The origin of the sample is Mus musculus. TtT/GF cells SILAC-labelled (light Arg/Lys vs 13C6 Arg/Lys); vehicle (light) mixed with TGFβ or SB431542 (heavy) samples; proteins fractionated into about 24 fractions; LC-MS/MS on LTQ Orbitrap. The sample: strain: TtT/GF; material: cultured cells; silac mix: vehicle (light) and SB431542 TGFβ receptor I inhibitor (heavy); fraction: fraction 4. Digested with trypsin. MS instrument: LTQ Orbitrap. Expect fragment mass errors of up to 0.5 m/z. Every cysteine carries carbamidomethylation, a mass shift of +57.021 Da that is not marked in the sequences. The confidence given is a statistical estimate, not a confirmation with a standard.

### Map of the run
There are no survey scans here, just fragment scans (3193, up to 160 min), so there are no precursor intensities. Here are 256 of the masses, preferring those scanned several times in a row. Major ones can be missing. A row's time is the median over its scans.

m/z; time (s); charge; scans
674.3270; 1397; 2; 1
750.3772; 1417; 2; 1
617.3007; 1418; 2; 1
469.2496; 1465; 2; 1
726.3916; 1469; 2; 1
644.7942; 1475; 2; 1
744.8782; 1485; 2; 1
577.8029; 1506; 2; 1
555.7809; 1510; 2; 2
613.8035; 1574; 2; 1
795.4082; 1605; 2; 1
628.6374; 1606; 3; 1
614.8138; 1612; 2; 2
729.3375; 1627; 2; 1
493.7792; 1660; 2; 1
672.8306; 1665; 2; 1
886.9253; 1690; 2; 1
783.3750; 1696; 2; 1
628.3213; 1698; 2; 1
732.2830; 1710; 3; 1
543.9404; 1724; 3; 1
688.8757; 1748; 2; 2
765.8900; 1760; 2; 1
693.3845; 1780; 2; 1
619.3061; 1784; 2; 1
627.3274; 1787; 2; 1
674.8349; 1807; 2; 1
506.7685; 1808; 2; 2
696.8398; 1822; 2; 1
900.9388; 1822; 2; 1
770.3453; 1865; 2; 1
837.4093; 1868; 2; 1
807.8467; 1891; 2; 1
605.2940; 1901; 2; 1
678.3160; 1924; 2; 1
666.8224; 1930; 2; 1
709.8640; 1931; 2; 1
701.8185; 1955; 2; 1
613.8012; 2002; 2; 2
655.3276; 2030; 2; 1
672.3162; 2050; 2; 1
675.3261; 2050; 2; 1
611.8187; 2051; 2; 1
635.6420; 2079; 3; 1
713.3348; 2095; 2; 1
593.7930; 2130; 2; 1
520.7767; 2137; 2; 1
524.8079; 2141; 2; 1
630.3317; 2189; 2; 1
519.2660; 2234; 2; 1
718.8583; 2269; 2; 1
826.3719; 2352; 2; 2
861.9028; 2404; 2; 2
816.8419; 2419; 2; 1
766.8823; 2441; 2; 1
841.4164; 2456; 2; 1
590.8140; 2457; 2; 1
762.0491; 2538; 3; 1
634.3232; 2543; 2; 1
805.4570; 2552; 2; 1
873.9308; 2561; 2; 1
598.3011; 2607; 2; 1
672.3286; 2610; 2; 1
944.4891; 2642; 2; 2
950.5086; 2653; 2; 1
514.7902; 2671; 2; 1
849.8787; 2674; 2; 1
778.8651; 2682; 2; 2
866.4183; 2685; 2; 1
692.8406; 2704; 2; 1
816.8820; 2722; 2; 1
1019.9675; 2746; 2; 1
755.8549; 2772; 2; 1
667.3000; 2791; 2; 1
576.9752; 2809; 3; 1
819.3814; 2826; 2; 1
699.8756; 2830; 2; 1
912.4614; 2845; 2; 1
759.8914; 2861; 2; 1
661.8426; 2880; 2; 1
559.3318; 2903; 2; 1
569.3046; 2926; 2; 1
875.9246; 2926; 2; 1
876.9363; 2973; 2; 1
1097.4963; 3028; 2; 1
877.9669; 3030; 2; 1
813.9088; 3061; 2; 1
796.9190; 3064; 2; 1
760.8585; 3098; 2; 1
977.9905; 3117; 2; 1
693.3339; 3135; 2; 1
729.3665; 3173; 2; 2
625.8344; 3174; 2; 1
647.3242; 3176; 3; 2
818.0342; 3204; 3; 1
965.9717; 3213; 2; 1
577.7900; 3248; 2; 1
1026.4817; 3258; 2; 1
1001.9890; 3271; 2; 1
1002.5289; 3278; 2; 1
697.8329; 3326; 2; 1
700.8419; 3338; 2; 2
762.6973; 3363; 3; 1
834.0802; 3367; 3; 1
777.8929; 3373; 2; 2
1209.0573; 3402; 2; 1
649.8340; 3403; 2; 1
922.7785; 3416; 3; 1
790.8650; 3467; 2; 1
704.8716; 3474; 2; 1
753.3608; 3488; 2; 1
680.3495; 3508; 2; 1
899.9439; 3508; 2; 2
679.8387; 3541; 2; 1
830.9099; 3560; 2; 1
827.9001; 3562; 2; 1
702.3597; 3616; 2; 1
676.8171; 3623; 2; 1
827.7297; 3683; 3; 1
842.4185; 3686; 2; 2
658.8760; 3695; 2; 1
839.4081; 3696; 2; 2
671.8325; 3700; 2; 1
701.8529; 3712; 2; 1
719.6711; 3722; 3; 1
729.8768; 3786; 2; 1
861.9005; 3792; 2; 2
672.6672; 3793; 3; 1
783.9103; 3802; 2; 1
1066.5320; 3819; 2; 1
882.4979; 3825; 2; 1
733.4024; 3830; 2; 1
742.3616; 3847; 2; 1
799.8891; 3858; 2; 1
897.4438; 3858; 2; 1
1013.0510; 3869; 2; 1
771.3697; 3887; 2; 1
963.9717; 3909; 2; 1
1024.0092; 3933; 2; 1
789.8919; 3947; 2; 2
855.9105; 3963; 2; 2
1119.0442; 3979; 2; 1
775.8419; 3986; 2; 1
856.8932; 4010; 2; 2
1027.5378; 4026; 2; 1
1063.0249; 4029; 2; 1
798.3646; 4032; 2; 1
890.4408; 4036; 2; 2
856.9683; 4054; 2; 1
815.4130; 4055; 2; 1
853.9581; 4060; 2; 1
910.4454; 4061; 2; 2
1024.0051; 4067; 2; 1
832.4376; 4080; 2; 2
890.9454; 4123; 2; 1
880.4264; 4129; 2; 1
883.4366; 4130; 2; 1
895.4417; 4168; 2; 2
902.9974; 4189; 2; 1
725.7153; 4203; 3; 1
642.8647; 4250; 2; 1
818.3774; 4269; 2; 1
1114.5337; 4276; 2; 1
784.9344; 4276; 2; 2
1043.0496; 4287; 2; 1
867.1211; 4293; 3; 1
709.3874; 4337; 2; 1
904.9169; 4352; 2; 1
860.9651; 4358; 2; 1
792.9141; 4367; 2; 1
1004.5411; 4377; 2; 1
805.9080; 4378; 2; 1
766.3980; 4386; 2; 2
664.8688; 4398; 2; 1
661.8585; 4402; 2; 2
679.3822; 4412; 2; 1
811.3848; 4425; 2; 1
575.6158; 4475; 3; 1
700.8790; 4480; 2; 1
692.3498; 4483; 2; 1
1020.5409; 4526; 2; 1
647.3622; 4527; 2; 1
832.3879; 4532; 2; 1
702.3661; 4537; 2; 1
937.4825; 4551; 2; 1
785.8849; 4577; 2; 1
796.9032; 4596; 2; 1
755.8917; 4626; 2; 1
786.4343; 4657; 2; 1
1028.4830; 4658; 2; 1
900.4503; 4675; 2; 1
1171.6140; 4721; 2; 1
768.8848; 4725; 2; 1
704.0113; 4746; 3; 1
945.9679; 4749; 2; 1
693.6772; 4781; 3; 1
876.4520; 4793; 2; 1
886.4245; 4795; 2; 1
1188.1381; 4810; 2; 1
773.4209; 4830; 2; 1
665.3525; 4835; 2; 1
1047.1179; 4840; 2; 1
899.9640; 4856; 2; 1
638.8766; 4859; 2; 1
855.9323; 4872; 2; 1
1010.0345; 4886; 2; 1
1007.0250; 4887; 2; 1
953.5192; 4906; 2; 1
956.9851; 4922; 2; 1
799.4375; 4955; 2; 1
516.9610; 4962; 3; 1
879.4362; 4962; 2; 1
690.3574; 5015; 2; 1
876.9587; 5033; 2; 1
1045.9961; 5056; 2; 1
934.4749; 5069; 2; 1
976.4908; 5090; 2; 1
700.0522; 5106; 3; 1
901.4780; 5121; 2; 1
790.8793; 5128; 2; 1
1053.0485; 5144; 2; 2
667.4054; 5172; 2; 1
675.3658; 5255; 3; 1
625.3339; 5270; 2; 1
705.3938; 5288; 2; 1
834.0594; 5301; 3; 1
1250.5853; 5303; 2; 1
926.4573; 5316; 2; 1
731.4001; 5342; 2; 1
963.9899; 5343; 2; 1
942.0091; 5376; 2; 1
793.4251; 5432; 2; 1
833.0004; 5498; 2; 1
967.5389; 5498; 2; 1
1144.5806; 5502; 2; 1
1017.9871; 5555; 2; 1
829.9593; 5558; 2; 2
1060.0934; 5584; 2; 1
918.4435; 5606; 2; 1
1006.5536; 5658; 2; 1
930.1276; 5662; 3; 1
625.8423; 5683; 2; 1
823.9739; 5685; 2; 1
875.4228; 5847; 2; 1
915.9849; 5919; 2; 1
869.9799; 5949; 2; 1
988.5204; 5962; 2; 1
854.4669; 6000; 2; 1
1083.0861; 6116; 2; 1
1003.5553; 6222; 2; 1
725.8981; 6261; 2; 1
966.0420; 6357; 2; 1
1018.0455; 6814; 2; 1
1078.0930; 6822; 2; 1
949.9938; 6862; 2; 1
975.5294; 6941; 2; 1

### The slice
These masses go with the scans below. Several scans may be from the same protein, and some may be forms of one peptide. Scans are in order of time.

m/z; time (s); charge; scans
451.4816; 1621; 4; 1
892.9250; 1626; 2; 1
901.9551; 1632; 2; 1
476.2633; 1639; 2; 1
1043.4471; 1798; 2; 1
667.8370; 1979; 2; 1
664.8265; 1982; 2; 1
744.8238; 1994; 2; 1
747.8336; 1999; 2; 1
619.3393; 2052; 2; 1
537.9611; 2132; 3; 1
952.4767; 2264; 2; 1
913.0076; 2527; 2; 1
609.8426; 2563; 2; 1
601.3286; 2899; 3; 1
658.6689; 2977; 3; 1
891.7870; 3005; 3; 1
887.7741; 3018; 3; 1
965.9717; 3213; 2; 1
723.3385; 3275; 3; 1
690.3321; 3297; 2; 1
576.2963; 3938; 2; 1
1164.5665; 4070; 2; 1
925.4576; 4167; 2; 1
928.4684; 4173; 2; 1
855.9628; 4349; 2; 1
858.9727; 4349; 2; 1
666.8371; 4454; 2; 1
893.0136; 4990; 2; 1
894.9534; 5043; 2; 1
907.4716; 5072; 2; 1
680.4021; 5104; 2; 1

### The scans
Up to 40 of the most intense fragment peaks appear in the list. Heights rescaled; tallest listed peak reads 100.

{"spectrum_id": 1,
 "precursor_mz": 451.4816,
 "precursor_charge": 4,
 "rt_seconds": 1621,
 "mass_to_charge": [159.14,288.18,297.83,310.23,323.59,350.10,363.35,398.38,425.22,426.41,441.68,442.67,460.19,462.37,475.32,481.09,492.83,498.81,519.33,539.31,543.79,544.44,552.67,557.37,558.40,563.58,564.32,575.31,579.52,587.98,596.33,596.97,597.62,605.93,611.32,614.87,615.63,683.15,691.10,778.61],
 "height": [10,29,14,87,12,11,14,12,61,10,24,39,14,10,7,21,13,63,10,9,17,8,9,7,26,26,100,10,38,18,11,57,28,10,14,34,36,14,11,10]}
Call: IK(+6.02)DPDAAK(+6.02)PEDWDER(+6.02), confident, 99%
From: Calreticulin (Calr, P14211)
Peak annotations: 159.14 -> immonium W, 288.18 -> b5 2+, 310.23 -> y2, 363.35 -> b3, 425.22 -> y3, 460.19 -> b4 or b12 3+, 481.09 -> y12 3+, 498.81 -> b13 3+, 539.31 -> b10 2+, 543.79 -> y8 2+, 557.37 -> b5-H2O, 564.32 -> y14 3+, 575.31 -> b5, 579.52 -> y9 2+, 587.98 -> b11-H2O 2+, 596.97 -> b11 2+, 605.93 -> y10-H2O 2+, 611.32 -> y4, 614.87 -> y10 2+, 778.61 -> y13 2+

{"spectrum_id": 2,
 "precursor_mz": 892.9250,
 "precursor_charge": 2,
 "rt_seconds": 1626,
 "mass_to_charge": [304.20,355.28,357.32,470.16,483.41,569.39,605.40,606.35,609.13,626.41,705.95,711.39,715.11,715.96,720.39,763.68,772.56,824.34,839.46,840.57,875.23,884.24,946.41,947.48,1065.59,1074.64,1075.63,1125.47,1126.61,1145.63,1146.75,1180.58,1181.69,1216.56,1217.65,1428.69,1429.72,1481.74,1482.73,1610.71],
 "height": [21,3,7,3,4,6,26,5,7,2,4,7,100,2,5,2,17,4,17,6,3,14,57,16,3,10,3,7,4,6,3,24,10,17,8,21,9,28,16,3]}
Call: IKDPDAAKPEDWDER, confident, 99%
From: Calreticulin (Calr, P14211)
Peak annotations: 304.20 -> y2, 357.32 -> b3, 569.39 -> b5, 605.40 -> y4, 606.35 -> y4 13C, 609.13 -> y10 2+, 705.95 -> y12-H2O 2+, 711.39 -> b7, 715.11 -> y12 2+, 720.39 -> y5, 772.56 -> y13 2+, 839.46 -> b8, 840.57 -> b8 13C, 884.24 -> prec-H2O 2+, 946.41 -> y7, 947.48 -> y7 13C, 1065.59 -> b10, 1074.64 -> y8, 1075.63 -> y8 13C, 1145.63 -> y9, 1146.75 -> y9 13C, 1180.58 -> b11, 1181.69 -> b11 13C, 1216.56 -> y10, 1217.65 -> y10 13C, 1428.69 -> y12, 1429.72 -> y12 13C, 1481.74 -> b13, 1482.73 -> b13 13C, 1610.71 -> b14

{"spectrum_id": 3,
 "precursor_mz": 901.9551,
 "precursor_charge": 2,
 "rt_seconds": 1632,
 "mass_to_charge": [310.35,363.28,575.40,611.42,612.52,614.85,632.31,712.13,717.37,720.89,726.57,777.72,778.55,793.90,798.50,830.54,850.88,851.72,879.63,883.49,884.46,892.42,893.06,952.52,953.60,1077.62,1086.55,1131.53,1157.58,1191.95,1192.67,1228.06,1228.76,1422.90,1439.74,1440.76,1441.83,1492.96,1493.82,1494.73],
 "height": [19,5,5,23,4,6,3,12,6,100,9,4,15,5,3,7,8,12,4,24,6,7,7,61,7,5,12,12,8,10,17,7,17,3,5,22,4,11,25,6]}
The same neutral mass as scan 1, in a different charge state and at about the same time. Shared peaks include that scan's b3, b5, y2, y4, y10 2+ and y13 2+.
Call: IK(+6.02)DPDAAK(+6.02)PEDWDER(+6.02), confident, 99%
From: Calreticulin (Calr, P14211)
Peak annotations: 310.35 -> y2, 363.28 -> b3, 575.40 -> b5, 611.42 -> y4, 612.52 -> y4 13C, 614.85 -> y10 2+, 712.13 -> y12-H2O 2+, 717.37 -> b7, 720.89 -> y12 2+, 726.57 -> y5, 778.55 -> y13 2+, 851.72 -> b8, 893.06 -> prec-H2O 2+, 952.52 -> y7, 953.60 -> y7 13C, 1077.62 -> b10, 1086.55 -> y8, 1157.58 -> y9, 1192.67 -> b11, 1228.76 -> y10, 1422.90 -> y12-H2O, 1440.76 -> y12, 1441.83 -> y12 13C, 1493.82 -> b13, 1494.73 -> b13 13C

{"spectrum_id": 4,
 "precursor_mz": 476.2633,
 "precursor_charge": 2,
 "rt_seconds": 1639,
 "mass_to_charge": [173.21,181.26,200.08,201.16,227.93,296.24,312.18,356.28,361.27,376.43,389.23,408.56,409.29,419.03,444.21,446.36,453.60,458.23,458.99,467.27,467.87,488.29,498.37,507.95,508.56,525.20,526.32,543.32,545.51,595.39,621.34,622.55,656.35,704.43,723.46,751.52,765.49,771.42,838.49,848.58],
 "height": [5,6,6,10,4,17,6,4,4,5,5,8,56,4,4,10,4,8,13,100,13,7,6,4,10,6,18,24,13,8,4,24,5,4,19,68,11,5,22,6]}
Call: LSENVIDR(+6.02), confident, 99%
From: MICOS complex subunit Mic19 (Chchd3, Q9CRB9)
Peak annotations: 173.21 -> a2, 181.26 -> y1, 201.16 -> b2, 296.24 -> y2, 312.18 -> b3-H2O, 376.43 -> y6 2+, 409.29 -> y3, 444.21 -> b4, 467.27 -> prec-H2O 2+, 508.56 -> y4, 526.32 -> b5-NH3, 543.32 -> b5, 622.55 -> y5, 656.35 -> b6, 751.52 -> y6, 771.42 -> b7, 838.49 -> y7

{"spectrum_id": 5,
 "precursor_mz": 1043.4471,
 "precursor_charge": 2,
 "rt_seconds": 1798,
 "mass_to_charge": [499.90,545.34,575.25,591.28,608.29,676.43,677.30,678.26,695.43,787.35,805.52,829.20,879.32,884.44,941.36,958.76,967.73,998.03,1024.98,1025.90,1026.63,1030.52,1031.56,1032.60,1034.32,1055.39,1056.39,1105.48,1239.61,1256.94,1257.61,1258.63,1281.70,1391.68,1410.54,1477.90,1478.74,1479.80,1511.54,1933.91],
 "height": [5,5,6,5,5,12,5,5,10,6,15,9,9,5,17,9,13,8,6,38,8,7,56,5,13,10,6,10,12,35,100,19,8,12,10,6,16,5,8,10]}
Call: GFNCESK(+6.02)PEPEETCFDK(+6.02), confident, 99%
From: Fibronectin (Fn1, P11276)
Peak annotations: 575.25 -> y4, 591.28 -> b5-NH3, 608.29 -> b5, 676.43 -> y5, 678.26 -> b6-NH3, 695.43 -> b6, 787.35 -> y6-H2O, 805.52 -> y6, 829.20 -> b7, 884.44 -> y14 2+, 941.36 -> y15 2+, 967.73 -> b16 2+, 1031.56 -> y8, 1032.60 -> y8 13C, 1034.32 -> prec-H2O 2+, 1055.39 -> b9, 1056.39 -> b9 13C, 1239.61 -> y10-H2O, 1257.61 -> y10, 1258.63 -> y10 13C, 1281.70 -> b11, 1391.68 -> y11, 1410.54 -> b12, 1478.74 -> y12, 1479.80 -> y12 13C, 1511.54 -> b13, 1933.91 -> b16

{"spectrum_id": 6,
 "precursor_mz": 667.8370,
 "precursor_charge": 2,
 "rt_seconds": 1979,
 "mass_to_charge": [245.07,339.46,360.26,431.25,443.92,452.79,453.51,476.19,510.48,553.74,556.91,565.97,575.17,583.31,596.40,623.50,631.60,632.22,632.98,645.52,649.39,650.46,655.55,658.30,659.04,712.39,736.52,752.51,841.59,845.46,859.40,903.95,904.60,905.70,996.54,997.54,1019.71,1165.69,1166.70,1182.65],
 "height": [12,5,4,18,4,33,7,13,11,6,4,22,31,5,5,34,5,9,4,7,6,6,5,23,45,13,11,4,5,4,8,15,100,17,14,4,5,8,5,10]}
Call: ADEDPALFHSVK(+6.02), confident, 99%
From: Phosphatidylinositol transfer protein beta isoform (Pitpnb, P53811)
Peak annotations: 339.46 -> y3, 431.25 -> b4, 443.92 -> y8-H2O 2+, 452.79 -> y8 2+, 476.19 -> y4, 510.48 -> y9 2+, 565.97 -> y10-H2O 2+, 575.17 -> y10 2+, 623.50 -> y5, 632.22 -> y11 2+, 659.04 -> prec-H2O 2+, 712.39 -> b7, 736.52 -> y6, 859.40 -> b8, 904.60 -> y8, 905.70 -> y8 13C, 996.54 -> b9, 997.54 -> b9 13C, 1019.71 -> y9, 1182.65 -> b11

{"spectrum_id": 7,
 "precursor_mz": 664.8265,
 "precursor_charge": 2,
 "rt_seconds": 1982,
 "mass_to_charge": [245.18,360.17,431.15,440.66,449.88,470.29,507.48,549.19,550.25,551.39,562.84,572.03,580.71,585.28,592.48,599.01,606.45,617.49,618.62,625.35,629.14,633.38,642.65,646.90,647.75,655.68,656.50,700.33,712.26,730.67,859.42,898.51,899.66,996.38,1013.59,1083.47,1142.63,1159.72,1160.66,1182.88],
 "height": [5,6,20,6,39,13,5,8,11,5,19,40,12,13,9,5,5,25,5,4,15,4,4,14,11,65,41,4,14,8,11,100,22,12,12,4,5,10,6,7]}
Relative to scan 6, the neutral mass is about 6.02 Da lighter. The peaks in common include scan 6's b4, b7, b8 and b9. Moved by the same mass, divided by the ion's charge: scan 6's y4 to 470.29, y5 to 617.49, y6 to 730.67, y8 to 898.51, y8 2+ to 449.88.
Call: ADEDPALFHSVK, confident, 99%
From: Phosphatidylinositol transfer protein beta isoform (Pitpnb, P53811)
Peak annotations: 431.15 -> b4, 449.88 -> y8 2+, 470.29 -> y4, 507.48 -> y9 2+, 562.84 -> y10-H2O 2+, 572.03 -> y10 2+, 617.49 -> y5, 618.62 -> y5 13C, 655.68 -> prec-H2O 2+, 712.26 -> b7, 730.67 -> y6, 859.42 -> b8, 898.51 -> y8, 899.66 -> y8 13C, 996.38 -> b9, 1013.59 -> y9, 1083.47 -> b10, 1142.63 -> y10

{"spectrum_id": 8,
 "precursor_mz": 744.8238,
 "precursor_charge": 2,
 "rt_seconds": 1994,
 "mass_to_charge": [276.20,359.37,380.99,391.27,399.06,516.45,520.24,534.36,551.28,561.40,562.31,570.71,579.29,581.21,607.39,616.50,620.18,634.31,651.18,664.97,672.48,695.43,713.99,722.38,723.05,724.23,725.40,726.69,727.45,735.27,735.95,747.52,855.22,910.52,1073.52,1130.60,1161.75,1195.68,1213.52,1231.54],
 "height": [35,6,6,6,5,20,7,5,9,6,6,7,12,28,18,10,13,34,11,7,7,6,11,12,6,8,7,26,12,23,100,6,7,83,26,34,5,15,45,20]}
Call: CPTGYYLNEDTR, confident, 99%
From: Fibrillin-1 (Fbn1, Q61554)
Peak annotations: 276.20 -> y2, 391.27 -> y3, 520.24 -> y4, 551.28 -> a5, 579.29 -> b5, 607.39 -> y10-H2O 2+, 616.50 -> y10 2+, 634.31 -> y5, 664.97 -> y11 2+, 724.23 -> b6-H2O, 735.95 -> prec-H2O 2+, 747.52 -> y6, 910.52 -> y7, 1073.52 -> y8, 1130.60 -> y9, 1213.52 -> b10, 1231.54 -> y10

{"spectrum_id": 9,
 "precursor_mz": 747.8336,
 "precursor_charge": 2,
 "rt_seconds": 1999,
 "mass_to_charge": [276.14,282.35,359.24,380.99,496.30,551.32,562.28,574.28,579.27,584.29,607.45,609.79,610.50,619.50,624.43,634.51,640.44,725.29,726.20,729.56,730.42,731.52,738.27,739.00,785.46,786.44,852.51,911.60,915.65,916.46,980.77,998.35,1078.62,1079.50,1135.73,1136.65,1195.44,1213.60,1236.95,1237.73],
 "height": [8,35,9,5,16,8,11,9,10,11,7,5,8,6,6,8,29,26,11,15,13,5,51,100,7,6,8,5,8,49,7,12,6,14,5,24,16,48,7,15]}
Against scan 8, the neutral mass is about 6.02 Da heavier. Shared peaks include that scan's b5 and b10. Shifted by that mass: scan 8's y2 to 282.35, y5 to 640.44, y7 to 916.46, y8 to 1079.50, y9 to 1136.65.
Call: CPTGYYLNEDTR(+6.02), confident, 99%
From: Fibrillin-1 (Fbn1, Q61554)
Peak annotations: 282.35 -> y2, 359.24 -> b3, 551.32 -> a5, 562.28 -> b5-NH3, 579.27 -> b5, 610.50 -> y10-H2O 2+, 619.50 -> y10 2+, 640.44 -> y5, 739.00 -> prec-H2O 2+, 916.46 -> y7, 1079.50 -> y8, 1136.65 -> y9, 1213.60 -> b10, 1237.73 -> y10

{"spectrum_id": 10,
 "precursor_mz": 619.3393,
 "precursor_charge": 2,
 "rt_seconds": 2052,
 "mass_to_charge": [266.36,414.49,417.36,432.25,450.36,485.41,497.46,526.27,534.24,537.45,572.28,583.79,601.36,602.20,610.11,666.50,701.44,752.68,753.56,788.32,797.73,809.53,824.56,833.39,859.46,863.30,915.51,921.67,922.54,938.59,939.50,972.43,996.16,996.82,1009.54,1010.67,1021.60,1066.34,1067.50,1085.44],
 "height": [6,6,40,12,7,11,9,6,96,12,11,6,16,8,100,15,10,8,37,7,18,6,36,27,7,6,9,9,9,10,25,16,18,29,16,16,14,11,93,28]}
Call: AVAGDASESALLK(+6.02), confident, 99%
From: Sodium/potassium-transporting ATPase subunit alpha-1 (Atp1a1, Q8VDN2)
Peak annotations: 266.36 -> y2, 414.49 -> b5, 432.25 -> y4-H2O, 450.36 -> y4, 485.41 -> b6, 534.24 -> y11 2+, 537.45 -> y5, 572.28 -> b7, 583.79 -> y12 2+, 610.11 -> prec-H2O 2+, 666.50 -> y6, 701.44 -> b8, 753.56 -> y7, 788.32 -> b9, 824.56 -> y8, 859.46 -> b10, 922.54 -> y9-NH3, 939.50 -> y9, 972.43 -> b11, 996.82 -> y10, 1067.50 -> y11, 1085.44 -> b12

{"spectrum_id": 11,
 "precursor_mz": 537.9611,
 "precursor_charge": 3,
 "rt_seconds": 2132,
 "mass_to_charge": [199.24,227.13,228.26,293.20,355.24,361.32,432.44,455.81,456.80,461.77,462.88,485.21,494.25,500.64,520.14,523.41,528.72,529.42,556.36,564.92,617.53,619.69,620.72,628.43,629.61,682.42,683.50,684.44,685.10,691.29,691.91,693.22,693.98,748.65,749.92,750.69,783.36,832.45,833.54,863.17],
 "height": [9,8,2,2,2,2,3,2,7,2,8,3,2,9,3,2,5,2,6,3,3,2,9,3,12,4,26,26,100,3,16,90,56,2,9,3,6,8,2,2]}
Call: LIQEQHPEEELIK(+6.02), confident, 99%
From: Spectrin alpha chain, non-erythrocytic 1 (Sptan1, P16546)
Peak annotations: 199.24 -> a2, 227.13 -> b2, 355.24 -> b3, 361.32 -> y3-H2O, 432.44 -> y7 2+, 500.64 -> y8 2+ or y12 3+, 564.92 -> y9 2+, 617.53 -> b10 2+, 620.72 -> y10-H2O 2+ or y10-NH3 2+, 629.61 -> y10 2+, 684.44 -> y11-H2O 2+, 693.22 -> y11 2+, 749.92 -> y12 2+

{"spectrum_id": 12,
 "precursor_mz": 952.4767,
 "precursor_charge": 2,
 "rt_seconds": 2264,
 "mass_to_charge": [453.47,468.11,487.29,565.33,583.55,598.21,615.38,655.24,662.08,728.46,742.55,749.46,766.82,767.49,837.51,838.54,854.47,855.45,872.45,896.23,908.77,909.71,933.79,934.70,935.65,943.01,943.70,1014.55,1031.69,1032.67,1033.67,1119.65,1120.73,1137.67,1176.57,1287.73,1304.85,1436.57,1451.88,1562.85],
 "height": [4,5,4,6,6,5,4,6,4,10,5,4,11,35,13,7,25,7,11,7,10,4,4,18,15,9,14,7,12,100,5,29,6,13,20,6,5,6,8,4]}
Call: IPNQFQGSPPAPSDESVK(+6.02), confident, 99%
From: Heme-binding protein 1 (Hebp1, Q9R257)
Peak annotations: 453.47 -> b4, 565.33 -> y5-H2O, 728.46 -> b6, 749.46 -> y7-H2O, 767.49 -> y7, 854.47 -> b8-H2O, 872.45 -> b8, 896.23 -> y17 2+, 943.70 -> prec-H2O 2+, 1014.55 -> y10-H2O, 1032.67 -> y10, 1033.67 -> y10 13C, 1119.65 -> y11, 1137.67 -> b11, 1176.57 -> y12, 1287.73 -> y13-NH3, 1451.88 -> y14, 1562.85 -> y15-NH3

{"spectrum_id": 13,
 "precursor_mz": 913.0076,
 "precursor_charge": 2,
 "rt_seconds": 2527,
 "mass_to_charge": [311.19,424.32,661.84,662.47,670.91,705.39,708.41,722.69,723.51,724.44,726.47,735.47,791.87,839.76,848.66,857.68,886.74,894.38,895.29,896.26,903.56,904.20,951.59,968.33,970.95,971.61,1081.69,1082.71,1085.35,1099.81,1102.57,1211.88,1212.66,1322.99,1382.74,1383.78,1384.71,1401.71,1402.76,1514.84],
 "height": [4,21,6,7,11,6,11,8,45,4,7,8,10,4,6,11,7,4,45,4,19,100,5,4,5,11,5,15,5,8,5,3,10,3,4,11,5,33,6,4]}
Call: ELIEQLQNK(+6.02)PSDLGTK(+6.02), confident, 99%
From: Stress-induced-phosphoprotein 1 (Stip1, Q60864)
Peak annotations: 311.19 -> y3, 424.32 -> y4, 670.91 -> y12 2+, 705.39 -> y7-H2O, 708.41 -> b6-H2O, 723.51 -> y7, 724.44 -> y7 13C, 726.47 -> b6, 735.47 -> y13 2+, 791.87 -> y14 2+, 848.66 -> y15 2+, 857.68 -> y8, 904.20 -> prec-H2O 2+, 951.59 -> b8-NH3, 968.33 -> b8, 971.61 -> y9, 1081.69 -> y10-H2O, 1082.71 -> y10-NH3, 1099.81 -> y10, 1102.57 -> b9, 1212.66 -> y11, 1322.99 -> y12-H2O, 1383.78 -> b12-H2O, 1401.71 -> b12, 1402.76 -> b12 13C, 1514.84 -> b13

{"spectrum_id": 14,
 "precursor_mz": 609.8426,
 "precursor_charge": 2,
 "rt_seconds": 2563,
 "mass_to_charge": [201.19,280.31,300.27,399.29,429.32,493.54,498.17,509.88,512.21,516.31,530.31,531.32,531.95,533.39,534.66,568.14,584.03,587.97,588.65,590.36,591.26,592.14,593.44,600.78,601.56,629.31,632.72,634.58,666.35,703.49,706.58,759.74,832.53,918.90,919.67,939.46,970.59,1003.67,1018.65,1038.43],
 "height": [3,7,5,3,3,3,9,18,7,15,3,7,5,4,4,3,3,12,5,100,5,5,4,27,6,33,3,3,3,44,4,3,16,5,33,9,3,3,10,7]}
Call: AEVSELPNVVR(+6.02), confident, 99%
From: Glycine--tRNA ligase (Gars1, Q9CZD3)
Peak annotations: 201.19 -> b2, 280.31 -> y2, 300.27 -> b3, 498.17 -> b5-H2O, 509.88 -> y9 2+, 516.31 -> b5, 590.36 -> y5, 591.26 -> y5 13C, 600.78 -> prec-H2O 2+, 629.31 -> b6, 703.49 -> y6, 832.53 -> y7, 919.67 -> y8, 939.46 -> b9, 1018.65 -> y9

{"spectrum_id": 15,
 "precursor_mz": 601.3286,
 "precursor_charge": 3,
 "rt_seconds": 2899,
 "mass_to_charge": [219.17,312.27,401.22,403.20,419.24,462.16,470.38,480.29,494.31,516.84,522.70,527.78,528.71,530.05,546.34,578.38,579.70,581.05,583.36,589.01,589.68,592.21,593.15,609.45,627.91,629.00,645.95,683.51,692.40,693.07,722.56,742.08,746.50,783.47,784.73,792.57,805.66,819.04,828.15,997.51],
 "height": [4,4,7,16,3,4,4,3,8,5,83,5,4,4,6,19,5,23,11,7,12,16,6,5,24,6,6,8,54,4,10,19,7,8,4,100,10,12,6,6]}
Call: FATVEVTDK(+6.02)PVDEALR(+6.02), confident, 99%
From: Heme-binding protein 1 (Hebp1, Q9R257)
Peak annotations: 219.17 -> b2, 401.22 -> b4-H2O, 403.20 -> y7 2+, 419.24 -> b4, 470.38 -> y8 2+, 494.31 -> y4, 522.70 -> y14-H2O 3+, 527.78 -> y9 2+, 578.38 -> y10 2+, 592.21 -> y5-NH3, 593.15 -> y5-NH3 13C, 609.45 -> y5, 627.91 -> y11 2+, 645.95 -> b12-H2O 2+, 683.51 -> y12-H2O 2+, 692.40 -> y12 2+, 742.08 -> y13 2+, 783.47 -> y14-H2O 2+, 792.57 -> y14 2+, 805.66 -> y7, 819.04 -> y15-H2O 2+, 828.15 -> y15 2+, 997.51 -> b9

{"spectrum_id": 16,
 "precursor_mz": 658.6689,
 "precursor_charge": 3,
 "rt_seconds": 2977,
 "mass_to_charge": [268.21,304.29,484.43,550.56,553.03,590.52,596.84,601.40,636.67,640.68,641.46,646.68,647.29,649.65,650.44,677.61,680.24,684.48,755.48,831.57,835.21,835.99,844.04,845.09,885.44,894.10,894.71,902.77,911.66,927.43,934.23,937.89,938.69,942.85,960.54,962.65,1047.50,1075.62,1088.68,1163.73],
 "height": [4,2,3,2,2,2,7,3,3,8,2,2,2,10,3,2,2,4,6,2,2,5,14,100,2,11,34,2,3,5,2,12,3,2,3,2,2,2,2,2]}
Call: VSVPTHPDDVGDASLTMVK(+6.02), confident, 99%
From: Versican core protein (Vcan, E9PYH0)
Peak annotations: 268.21 -> b3-H2O, 553.03 -> b11 2+, 596.84 -> y17 3+, 601.40 -> b12-H2O 2+, 677.61 -> y13 2+, 684.48 -> y6, 755.48 -> y7, 835.99 -> y16-H2O 2+, 845.09 -> y16 2+, 894.71 -> y17 2+, 911.66 -> b18 2+, 927.43 -> y9, 937.89 -> y18 2+, 1047.50 -> b10

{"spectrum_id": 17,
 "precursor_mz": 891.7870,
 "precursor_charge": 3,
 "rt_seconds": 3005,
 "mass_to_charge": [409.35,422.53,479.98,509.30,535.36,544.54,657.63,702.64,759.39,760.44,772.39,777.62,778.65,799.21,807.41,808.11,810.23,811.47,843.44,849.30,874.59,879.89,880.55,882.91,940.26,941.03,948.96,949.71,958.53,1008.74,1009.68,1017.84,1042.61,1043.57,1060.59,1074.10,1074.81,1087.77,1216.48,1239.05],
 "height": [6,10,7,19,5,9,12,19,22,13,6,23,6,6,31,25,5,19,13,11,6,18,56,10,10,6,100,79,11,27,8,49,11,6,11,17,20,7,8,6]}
Call: EIGNLLHPSVPISNDEDADNK(+6.02)VER(+6.02), confident, 99%
From: Serine--tRNA ligase, cytoplasmic (Sars1, P26638)
Peak annotations: 409.35 -> y3, 422.53 -> y7 2+, 479.98 -> y8 2+, 509.30 -> b5-H2O, 544.54 -> y9 2+, 657.63 -> y5, 702.64 -> y12 2+, 772.39 -> y6, 777.62 -> b7, 778.65 -> b7 13C, 807.41 -> y14 2+, 811.47 -> y22 3+, 843.44 -> y7, 874.59 -> b8, 948.96 -> y17 2+, 958.53 -> y8, 1008.74 -> y18-H2O 2+ or b19 2+, 1017.84 -> y18 2+, 1042.61 -> b10-H2O, 1060.59 -> b10, 1074.10 -> y19 2+, 1087.77 -> y9, 1216.48 -> y22 2+

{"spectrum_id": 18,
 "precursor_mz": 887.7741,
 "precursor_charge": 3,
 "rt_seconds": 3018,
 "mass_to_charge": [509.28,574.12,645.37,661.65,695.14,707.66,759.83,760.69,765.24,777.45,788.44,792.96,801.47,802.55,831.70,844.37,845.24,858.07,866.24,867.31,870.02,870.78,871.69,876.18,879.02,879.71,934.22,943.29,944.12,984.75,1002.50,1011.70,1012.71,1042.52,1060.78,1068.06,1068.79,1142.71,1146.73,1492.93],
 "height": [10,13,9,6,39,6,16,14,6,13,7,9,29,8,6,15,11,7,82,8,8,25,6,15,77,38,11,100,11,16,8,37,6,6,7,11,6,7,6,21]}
Compared with scan 17, the neutral mass is about 12.04 Da lighter. Recurring here: scan 17's b7 and b10. Shifted by that mass, divided by the ion's charge: scan 17's y5 to 645.37, y7 to 831.70, y14 2+ to 801.47, y17 2+ to 943.29, y18 2+ to 1011.70.
Call: EIGNLLHPSVPISNDEDADNKVER, probable, 90%
From: Serine--tRNA ligase, cytoplasmic (Sars1, P26638)
Peak annotations: 509.28 -> b5-H2O, 645.37 -> y5, 777.45 -> b7, 788.44 -> y21 3+, 801.47 -> y14 2+, 831.70 -> y7, 934.22 -> y17-H2O 2+, 943.29 -> y17 2+, 1002.50 -> y18-H2O 2+, 1011.70 -> y18 2+, 1042.52 -> b10-H2O, 1060.78 -> b10, 1068.06 -> y19 2+

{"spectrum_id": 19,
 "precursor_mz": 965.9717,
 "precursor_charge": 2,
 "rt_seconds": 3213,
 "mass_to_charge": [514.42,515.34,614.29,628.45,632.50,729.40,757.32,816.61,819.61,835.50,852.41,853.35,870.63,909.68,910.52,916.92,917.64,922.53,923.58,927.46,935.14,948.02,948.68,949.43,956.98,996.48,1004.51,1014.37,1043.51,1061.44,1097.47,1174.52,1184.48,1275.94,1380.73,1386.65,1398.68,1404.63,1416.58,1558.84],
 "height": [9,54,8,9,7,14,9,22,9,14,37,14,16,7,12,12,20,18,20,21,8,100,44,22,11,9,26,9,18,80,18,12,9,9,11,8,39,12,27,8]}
Call: NLEAVETLGSTSTICSDK(+6.02), confident, 99%
From: Sodium/potassium-transporting ATPase subunit alpha-1 (Atp1a1, Q8VDN2) (or a close relative)
Peak annotations: 515.34 -> y4, 628.45 -> y5 or a6, 729.40 -> y6, 757.32 -> b7, 816.61 -> y7, 852.41 -> y16 2+ or b8-H2O, 870.63 -> b8, 910.52 -> b9-NH3, 917.64 -> y8, 927.46 -> b9, 956.98 -> prec-H2O 2+, 996.48 -> b10-H2O, 1004.51 -> y9, 1014.37 -> b10, 1043.51 -> y10-H2O, 1061.44 -> y10, 1097.47 -> b11-H2O, 1174.52 -> y11, 1184.48 -> b12-H2O, 1386.65 -> y13-H2O, 1398.68 -> b14-H2O, 1404.63 -> y13, 1416.58 -> b14, 1558.84 -> b15-H2O

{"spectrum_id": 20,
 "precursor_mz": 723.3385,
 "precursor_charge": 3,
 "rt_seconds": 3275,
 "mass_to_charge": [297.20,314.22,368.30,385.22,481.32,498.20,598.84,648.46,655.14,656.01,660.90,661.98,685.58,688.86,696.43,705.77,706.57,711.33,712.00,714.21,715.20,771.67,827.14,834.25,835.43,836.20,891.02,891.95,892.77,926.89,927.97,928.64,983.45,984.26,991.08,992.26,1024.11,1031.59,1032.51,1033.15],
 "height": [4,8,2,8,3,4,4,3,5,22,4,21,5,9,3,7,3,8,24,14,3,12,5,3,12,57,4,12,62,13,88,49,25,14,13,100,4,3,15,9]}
Call: NAQAIEDMVGYAQETQHEK(+6.02), probable, 90%
From: 26S proteasome non-ATPase regulatory subunit 1 (Psmd1, Q3TXS7)
Peak annotations: 297.20 -> b3-NH3, 314.22 -> b3, 368.30 -> b4-NH3, 385.22 -> b4, 481.32 -> b5-NH3, 498.20 -> b5, 598.84 -> y10 2+, 661.98 -> y17 3+, 696.43 -> b13 2+, 714.21 -> y12 2+ or a7, 771.67 -> y13 2+, 836.20 -> y14 2+, 892.77 -> y15 2+, 927.97 -> y16 2+, 983.45 -> y17-NH3 2+ or y17-H2O 2+, 992.26 -> y17 2+

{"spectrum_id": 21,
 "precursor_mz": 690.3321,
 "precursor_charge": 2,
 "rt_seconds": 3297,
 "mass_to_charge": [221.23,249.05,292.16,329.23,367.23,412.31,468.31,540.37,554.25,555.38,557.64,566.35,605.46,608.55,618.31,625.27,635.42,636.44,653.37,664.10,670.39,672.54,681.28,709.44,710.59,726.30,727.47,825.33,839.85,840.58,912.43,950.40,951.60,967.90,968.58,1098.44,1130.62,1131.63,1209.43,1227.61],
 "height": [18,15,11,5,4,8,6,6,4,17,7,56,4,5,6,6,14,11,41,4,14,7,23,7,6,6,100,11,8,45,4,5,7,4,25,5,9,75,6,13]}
Call: TFYQIGDSWEK(+6.02), confident, 99%
From: Fibronectin (Fn1, P11276)
Peak annotations: 221.23 -> a2, 249.05 -> b2, 412.31 -> b3, 468.31 -> y3, 540.37 -> b4, 555.38 -> y4, 566.35 -> y9 2+, 635.42 -> b5-H2O, 653.37 -> b5, 670.39 -> y5, 681.28 -> prec-H2O 2+, 709.44 -> y6-H2O, 727.47 -> y6, 825.33 -> b7, 840.58 -> y7, 912.43 -> b8, 951.60 -> y8-NH3, 968.58 -> y8, 1098.44 -> b9, 1131.63 -> y9, 1227.61 -> b10

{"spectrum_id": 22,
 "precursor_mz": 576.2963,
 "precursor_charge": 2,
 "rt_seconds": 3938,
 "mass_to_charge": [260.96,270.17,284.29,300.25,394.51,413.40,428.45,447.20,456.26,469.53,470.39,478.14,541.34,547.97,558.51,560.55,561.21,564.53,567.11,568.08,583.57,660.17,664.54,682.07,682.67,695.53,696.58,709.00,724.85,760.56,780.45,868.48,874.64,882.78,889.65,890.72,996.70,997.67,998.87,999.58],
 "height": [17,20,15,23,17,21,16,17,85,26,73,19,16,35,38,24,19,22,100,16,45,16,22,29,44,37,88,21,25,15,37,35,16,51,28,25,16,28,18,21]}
Call: GPDWILGEMK(+6.02), confident, 99%
From: NADH dehydrogenase [ubiquinone] flavoprotein 1, mitochondrial (Ndufv1, Q91YT0)
Peak annotations: 270.17 -> b3, 284.29 -> y2, 413.40 -> y3, 428.45 -> a4, 456.26 -> b4, 470.39 -> y4, 547.97 -> y9 2+, 567.11 -> prec-H2O 2+, 583.57 -> y5, 664.54 -> b6-H2O, 682.67 -> b6, 696.58 -> y6, 868.48 -> b8, 882.78 -> y7, 997.67 -> y8, 998.87 -> y8 13C, 999.58 -> b9

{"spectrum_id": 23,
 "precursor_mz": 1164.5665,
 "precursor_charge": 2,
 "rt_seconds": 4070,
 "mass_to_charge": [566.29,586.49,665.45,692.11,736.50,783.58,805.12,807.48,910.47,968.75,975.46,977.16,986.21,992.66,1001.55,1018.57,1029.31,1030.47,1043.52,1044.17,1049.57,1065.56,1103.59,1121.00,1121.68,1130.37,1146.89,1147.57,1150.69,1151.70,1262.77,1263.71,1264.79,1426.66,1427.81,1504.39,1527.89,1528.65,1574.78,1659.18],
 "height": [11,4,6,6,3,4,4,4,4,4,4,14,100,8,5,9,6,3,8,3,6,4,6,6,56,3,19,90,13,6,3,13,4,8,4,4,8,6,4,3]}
Call: ELDPTNMTYITNQAAVHFEK(+6.02), confident, 99%
From: Stress-induced-phosphoprotein 1 (Stip1, Q60864)
Peak annotations: 566.29 -> y4, 665.45 -> y5, 736.50 -> y6, 807.48 -> y7, 977.16 -> y17-H2O 2+, 986.21 -> y17 2+, 1043.52 -> y18 2+, 1049.57 -> y9, 1065.56 -> b9, 1150.69 -> y10, 1151.70 -> y10 13C, 1262.77 -> b11-NH3, 1263.71 -> y11, 1264.79 -> y11 13C, 1426.66 -> y12, 1427.81 -> y12 13C, 1527.89 -> y13, 1574.78 -> b14-H2O

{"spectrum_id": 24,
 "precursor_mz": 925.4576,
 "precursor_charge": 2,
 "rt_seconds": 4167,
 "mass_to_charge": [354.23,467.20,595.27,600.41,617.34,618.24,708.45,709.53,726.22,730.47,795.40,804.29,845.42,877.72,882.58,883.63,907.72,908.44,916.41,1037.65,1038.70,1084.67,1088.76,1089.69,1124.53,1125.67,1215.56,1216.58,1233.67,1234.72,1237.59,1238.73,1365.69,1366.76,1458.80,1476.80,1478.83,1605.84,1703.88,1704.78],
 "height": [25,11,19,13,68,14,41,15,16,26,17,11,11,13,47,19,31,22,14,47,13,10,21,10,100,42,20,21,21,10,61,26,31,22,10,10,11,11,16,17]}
Call: ENQLQLSCFINQEVK, confident, 99%
From: Ubiquitin carboxyl-terminal hydrolase 14 (Usp14, Q9JMA1)
Peak annotations: 354.23 -> b3-H2O, 467.20 -> b4-H2O, 595.27 -> b5-H2O, 617.34 -> y5, 618.24 -> y5 13C, 708.45 -> b6-H2O, 709.53 -> b6-H2O 13C, 730.47 -> y6, 795.40 -> b7-H2O, 916.41 -> prec-H2O 2+, 1037.65 -> y8, 1038.70 -> y8 13C, 1124.53 -> y9, 1125.67 -> y9 13C, 1215.56 -> b10-H2O, 1216.58 -> b10-NH3, 1233.67 -> b10, 1234.72 -> b10 13C, 1237.59 -> y10, 1238.73 -> y10 13C, 1365.69 -> y11, 1366.76 -> y11 13C, 1478.83 -> y12, 1703.88 -> b14 or y14-NH3

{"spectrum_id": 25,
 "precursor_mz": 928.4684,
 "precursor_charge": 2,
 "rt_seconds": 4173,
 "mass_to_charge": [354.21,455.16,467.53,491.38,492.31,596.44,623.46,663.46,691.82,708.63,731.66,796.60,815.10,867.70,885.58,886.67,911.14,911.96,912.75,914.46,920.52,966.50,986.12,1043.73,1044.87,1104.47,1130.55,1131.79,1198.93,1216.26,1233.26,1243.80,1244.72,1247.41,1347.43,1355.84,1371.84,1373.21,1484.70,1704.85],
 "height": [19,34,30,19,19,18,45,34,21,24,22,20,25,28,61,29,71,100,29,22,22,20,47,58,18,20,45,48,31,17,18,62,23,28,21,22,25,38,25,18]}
Relative to scan 24, the neutral mass is about 6.02 Da heavier. Moved by the same mass: scan 24's y5 to 623.46, y8 to 1043.73, y9 to 1130.55, y10 to 1243.80, y11 to 1371.84.
Call: ENQLQLSCFINQEVK(+6.02), confident, 99%
From: Ubiquitin carboxyl-terminal hydrolase 14 (Usp14, Q9JMA1)
Peak annotations: 354.21 -> b3-H2O, 467.53 -> b4-H2O, 491.38 -> y4-H2O, 492.31 -> y4-NH3, 596.44 -> b5-NH3, 623.46 -> y5, 708.63 -> b6-H2O, 796.60 -> b7-NH3, 1043.73 -> y8, 1044.87 -> y8 13C, 1130.55 -> y9, 1243.80 -> y10, 1244.72 -> y10 13C, 1371.84 -> y11, 1484.70 -> y12

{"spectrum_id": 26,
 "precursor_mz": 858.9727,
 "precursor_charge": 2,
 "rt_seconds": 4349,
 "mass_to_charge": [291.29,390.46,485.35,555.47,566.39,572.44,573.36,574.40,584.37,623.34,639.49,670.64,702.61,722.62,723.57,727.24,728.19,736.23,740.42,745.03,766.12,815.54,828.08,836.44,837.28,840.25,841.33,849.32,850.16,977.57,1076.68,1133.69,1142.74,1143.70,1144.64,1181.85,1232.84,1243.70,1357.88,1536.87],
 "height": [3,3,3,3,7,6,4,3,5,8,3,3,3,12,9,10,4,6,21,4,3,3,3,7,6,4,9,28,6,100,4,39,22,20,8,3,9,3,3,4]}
Call: EVAGQVGVPLQDLMVR(+6.02), confident, 99%
From: Aspartyl aminopeptidase (Dnpep, Q9Z2W0)
Peak annotations: 485.35 -> b5, 566.39 -> b6-H2O, 584.37 -> b6, 623.34 -> b7-H2O, 639.49 -> y5, 740.42 -> b8, 745.03 -> y14 2+, 977.57 -> y8, 1076.68 -> y9, 1133.69 -> y10, 1232.84 -> y11, 1536.87 -> b15

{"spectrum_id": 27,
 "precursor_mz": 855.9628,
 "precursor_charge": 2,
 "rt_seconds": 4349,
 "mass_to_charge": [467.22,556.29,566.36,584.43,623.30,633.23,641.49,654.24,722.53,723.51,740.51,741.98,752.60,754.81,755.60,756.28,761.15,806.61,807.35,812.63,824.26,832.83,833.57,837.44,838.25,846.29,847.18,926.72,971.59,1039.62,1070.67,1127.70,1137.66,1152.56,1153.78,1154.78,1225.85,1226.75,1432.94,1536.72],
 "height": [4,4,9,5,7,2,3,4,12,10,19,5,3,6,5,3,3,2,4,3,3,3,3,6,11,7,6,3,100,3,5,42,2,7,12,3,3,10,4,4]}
Compared with scan 26, this peptide measures about 6.02 Da lighter. The peaks in common include scan 26's b6, b8 and b15. Shifted by that mass, divided by the ion's charge: scan 26's y8 to 971.59, y9 to 1070.67, y10 to 1127.70, y11 to 1226.75, y14 2+ to 741.98.
Call: EVAGQVGVPLQDLMVR, confident, 99%
From: Aspartyl aminopeptidase (Dnpep, Q9Z2W0)
Peak annotations: 467.22 -> b5-H2O, 556.29 -> a6, 566.36 -> b6-H2O, 584.43 -> b6, 623.30 -> b7-H2O, 641.49 -> b7, 722.53 -> b8-H2O, 740.51 -> b8, 741.98 -> y14 2+, 837.44 -> b9, 971.59 -> y8, 1070.67 -> y9, 1127.70 -> y10, 1226.75 -> y11, 1536.72 -> b15

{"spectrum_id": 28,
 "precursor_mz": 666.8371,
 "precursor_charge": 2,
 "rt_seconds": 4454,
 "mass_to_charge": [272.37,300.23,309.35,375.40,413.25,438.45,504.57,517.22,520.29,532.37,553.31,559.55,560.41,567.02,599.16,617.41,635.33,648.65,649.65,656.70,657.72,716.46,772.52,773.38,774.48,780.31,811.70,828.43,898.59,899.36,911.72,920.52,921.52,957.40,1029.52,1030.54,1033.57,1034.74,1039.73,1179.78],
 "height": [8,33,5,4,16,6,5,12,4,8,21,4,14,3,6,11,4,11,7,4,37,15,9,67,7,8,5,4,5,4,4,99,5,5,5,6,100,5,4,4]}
Call: LWLFGYDEQR(+6.02), confident, 99%
From: Ubiquitin-like-conjugating enzyme ATG3 (Atg3, Q9CPX6)
Peak annotations: 272.37 -> a2, 300.23 -> b2, 309.35 -> y2, 413.25 -> b3, 438.45 -> y3, 517.22 -> y8 2+, 532.37 -> a4, 553.31 -> y4, 560.41 -> b4, 617.41 -> b5, 657.72 -> prec-H2O 2+, 716.46 -> y5, 773.38 -> y6, 774.48 -> y6 13C, 780.31 -> b6, 920.52 -> y7, 921.52 -> y7 13C, 1033.57 -> y8, 1034.74 -> y8 13C

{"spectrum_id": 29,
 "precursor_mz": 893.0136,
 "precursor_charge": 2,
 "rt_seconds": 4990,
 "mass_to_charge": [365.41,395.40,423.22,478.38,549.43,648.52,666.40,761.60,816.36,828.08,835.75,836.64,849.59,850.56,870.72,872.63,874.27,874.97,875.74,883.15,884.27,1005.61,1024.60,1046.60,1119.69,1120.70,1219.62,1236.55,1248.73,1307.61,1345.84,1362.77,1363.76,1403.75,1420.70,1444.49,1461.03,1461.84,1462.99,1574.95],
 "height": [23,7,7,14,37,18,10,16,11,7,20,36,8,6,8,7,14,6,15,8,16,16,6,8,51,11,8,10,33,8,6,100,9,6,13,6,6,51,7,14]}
Call: LPIVNENDELVAIIAR(+6.02), confident, 99%
From: Inosine-5'-monophosphate dehydrogenase 2 (Impdh2, P24547)
Peak annotations: 365.41 -> y3, 395.40 -> a4, 423.22 -> b4, 478.38 -> y4, 549.43 -> y5, 648.52 -> y6, 666.40 -> b6, 761.60 -> y7, 836.64 -> y15 2+, 872.63 -> y8-H2O, 884.27 -> prec-H2O 2+, 1005.61 -> y9, 1024.60 -> b9, 1119.69 -> y10, 1120.70 -> y10 13C, 1219.62 -> b11-NH3, 1236.55 -> b11, 1248.73 -> y11, 1307.61 -> b12, 1345.84 -> y12-NH3, 1362.77 -> y12, 1363.76 -> y12 13C, 1403.75 -> b13-NH3, 1420.70 -> b13, 1461.84 -> y13, 1462.99 -> y13 13C, 1574.95 -> y14

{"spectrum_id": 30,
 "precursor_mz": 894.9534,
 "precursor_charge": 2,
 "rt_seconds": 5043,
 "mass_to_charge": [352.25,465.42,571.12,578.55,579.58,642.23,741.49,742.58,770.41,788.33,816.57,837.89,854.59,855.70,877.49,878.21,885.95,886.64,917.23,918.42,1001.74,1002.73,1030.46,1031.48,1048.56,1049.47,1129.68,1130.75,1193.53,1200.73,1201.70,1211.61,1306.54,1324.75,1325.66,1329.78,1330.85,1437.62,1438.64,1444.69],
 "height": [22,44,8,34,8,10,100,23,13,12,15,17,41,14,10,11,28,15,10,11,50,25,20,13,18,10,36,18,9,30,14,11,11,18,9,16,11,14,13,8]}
Call: WGTDEAQFIYILGNR(+6.02), confident, 98%
From: Annexin A6 (Anxa6, P14824)
Peak annotations: 352.25 -> y3, 465.42 -> y4, 571.12 -> b5-H2O, 578.55 -> y5, 579.58 -> y5 13C, 642.23 -> b6-H2O, 741.49 -> y6, 742.58 -> y6 13C, 770.41 -> b7-H2O, 788.33 -> b7, 854.59 -> y7, 855.70 -> y7 13C, 885.95 -> prec-H2O 2+, 918.42 -> b8-NH3, 1001.74 -> y8, 1002.73 -> y8 13C, 1030.46 -> b9-H2O, 1048.56 -> b9, 1049.47 -> b9 13C, 1129.68 -> y9, 1130.75 -> y9 13C, 1193.53 -> b10-H2O, 1200.73 -> y10, 1201.70 -> y10 13C, 1211.61 -> b10, 1324.75 -> b11, 1325.66 -> b11 13C, 1329.78 -> y11, 1330.85 -> y11 13C, 1437.62 -> b12, 1438.64 -> b12 13C, 1444.69 -> y12

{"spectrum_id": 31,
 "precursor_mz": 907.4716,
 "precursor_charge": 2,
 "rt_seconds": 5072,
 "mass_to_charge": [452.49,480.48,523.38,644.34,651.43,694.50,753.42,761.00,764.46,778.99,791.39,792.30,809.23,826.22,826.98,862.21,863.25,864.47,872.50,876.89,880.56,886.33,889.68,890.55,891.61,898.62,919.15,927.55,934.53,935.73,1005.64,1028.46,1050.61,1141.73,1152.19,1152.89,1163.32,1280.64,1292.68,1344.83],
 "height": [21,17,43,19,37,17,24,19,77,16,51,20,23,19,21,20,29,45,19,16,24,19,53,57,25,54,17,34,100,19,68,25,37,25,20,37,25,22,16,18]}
Call: EEFQQFAGLLQAGIEK(+6.02), confident, 99%
From: Quinone oxidoreductase (Cryz, P47199)
Peak annotations: 452.49 -> y4, 523.38 -> y5, 644.34 -> b5-H2O, 651.43 -> y6, 764.46 -> y7, 791.39 -> b6-H2O, 809.23 -> b6, 862.21 -> b7-H2O, 863.25 -> b7-NH3, 880.56 -> b7, 898.62 -> prec-H2O 2+, 934.53 -> y9, 935.73 -> y9 13C, 1005.64 -> y10, 1050.61 -> b9, 1152.89 -> y11, 1280.64 -> y12, 1344.83 -> b12-H2O

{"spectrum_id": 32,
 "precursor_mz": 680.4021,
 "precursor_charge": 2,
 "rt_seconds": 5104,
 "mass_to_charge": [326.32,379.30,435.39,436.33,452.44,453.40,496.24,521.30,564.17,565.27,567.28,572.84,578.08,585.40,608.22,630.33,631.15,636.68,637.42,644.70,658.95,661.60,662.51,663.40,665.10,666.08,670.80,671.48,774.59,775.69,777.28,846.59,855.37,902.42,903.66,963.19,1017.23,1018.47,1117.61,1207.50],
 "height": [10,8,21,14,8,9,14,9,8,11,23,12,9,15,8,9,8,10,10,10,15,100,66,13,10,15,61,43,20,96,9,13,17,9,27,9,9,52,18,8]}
Call: ELVDGAPLWLLK(+6.02), confident, 99%
From: F-box only protein 2 (Fbxo2, Q80UW2)
Peak annotations: 379.30 -> y3, 452.44 -> y8 2+, 496.24 -> b5-H2O, 565.27 -> y4, 567.28 -> b6-H2O, 585.40 -> b6, 671.48 -> prec-H2O 2+, 775.69 -> y6, 846.59 -> y7, 903.66 -> y8, 1018.47 -> y9, 1117.61 -> y10, 1207.50 -> b11

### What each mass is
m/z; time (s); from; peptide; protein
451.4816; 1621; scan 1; IK(+6.02)DPDAAK(+6.02)PEDWDER(+6.02); Calr
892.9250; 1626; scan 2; IKDPDAAKPEDWDER; Calr
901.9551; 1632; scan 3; IK(+6.02)DPDAAK(+6.02)PEDWDER(+6.02); Calr
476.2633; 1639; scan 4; LSENVIDR(+6.02); Chchd3
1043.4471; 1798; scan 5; GFNCESK(+6.02)PEPEETCFDK(+6.02); Fn1
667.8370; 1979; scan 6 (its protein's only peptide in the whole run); ADEDPALFHSVK(+6.02); Pitpnb (rests on one peptide)
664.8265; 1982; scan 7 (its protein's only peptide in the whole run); ADEDPALFHSVK; Pitpnb (rests on one peptide)
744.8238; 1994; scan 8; CPTGYYLNEDTR; Fbn1
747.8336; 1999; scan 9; CPTGYYLNEDTR(+6.02); Fbn1
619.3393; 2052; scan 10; AVAGDASESALLK(+6.02); Atp1a1
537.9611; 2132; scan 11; LIQEQHPEEELIK(+6.02); Sptan1
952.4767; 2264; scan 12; IPNQFQGSPPAPSDESVK(+6.02); Hebp1
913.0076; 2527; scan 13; ELIEQLQNK(+6.02)PSDLGTK(+6.02); Stip1
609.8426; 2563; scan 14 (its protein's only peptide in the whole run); AEVSELPNVVR(+6.02); Gars1 (rests on one peptide)
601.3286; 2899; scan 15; FATVEVTDK(+6.02)PVDEALR(+6.02); Hebp1
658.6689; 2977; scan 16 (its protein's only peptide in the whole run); VSVPTHPDDVGDASLTMVK(+6.02); Vcan (rests on one peptide)
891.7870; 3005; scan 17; EIGNLLHPSVPISNDEDADNK(+6.02)VER(+6.02); Sars1
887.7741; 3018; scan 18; EIGNLLHPSVPISNDEDADNKVER; Sars1
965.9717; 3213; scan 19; NLEAVETLGSTSTICSDK(+6.02); Atp1a1 (or a close relative)
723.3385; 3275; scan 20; NAQAIEDMVGYAQETQHEK(+6.02); Psmd1
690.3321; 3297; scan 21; TFYQIGDSWEK(+6.02); Fn1
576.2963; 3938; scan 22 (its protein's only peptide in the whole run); GPDWILGEMK(+6.02); Ndufv1 (rests on one peptide)
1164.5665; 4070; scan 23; ELDPTNMTYITNQAAVHFEK(+6.02); Stip1
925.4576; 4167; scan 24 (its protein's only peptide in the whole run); ENQLQLSCFINQEVK; Usp14 (rests on one peptide)
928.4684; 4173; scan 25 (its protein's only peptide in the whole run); ENQLQLSCFINQEVK(+6.02); Usp14 (rests on one peptide)
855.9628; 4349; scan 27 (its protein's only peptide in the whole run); EVAGQVGVPLQDLMVR; Dnpep (rests on one peptide)
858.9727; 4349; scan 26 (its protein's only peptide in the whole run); EVAGQVGVPLQDLMVR(+6.02); Dnpep (rests on one peptide)
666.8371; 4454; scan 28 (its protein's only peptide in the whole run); LWLFGYDEQR(+6.02); Atg3 (rests on one peptide)
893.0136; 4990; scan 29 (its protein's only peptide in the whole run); LPIVNENDELVAIIAR(+6.02); Impdh2 (rests on one peptide)
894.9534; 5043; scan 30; WGTDEAQFIYILGNR(+6.02); Anxa6
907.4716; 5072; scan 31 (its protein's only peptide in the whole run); EEFQQFAGLLQAGIEK(+6.02); Cryz (rests on one peptide)
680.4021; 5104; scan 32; ELVDGAPLWLLK(+6.02); Fbxo2

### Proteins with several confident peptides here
- Scans 5 and 21: 2 peptides of Fibronectin (Fn1, P11276). These scans cover residues 85-101 and 568-578 of its 2477 residues.
- Scans 10 and 19: 2 peptides of Sodium/potassium-transporting ATPase subunit alpha-1 (Atp1a1, Q8VDN2). These scans cover residues 360-377 and 446-458 of its 1023 residues. 1 of the peptides could also come from a close relative.
- Scans 12 and 15: 2 peptides of Heme-binding protein 1 (Hebp1, Q9R257). These scans cover residues 41-56 and 104-121 of its 190 residues.
- Scans 13 and 23: 2 peptides of Stress-induced-phosphoprotein 1 (Stip1, Q60864). These scans cover residues 154-169 and 253-272 of its 543 residues.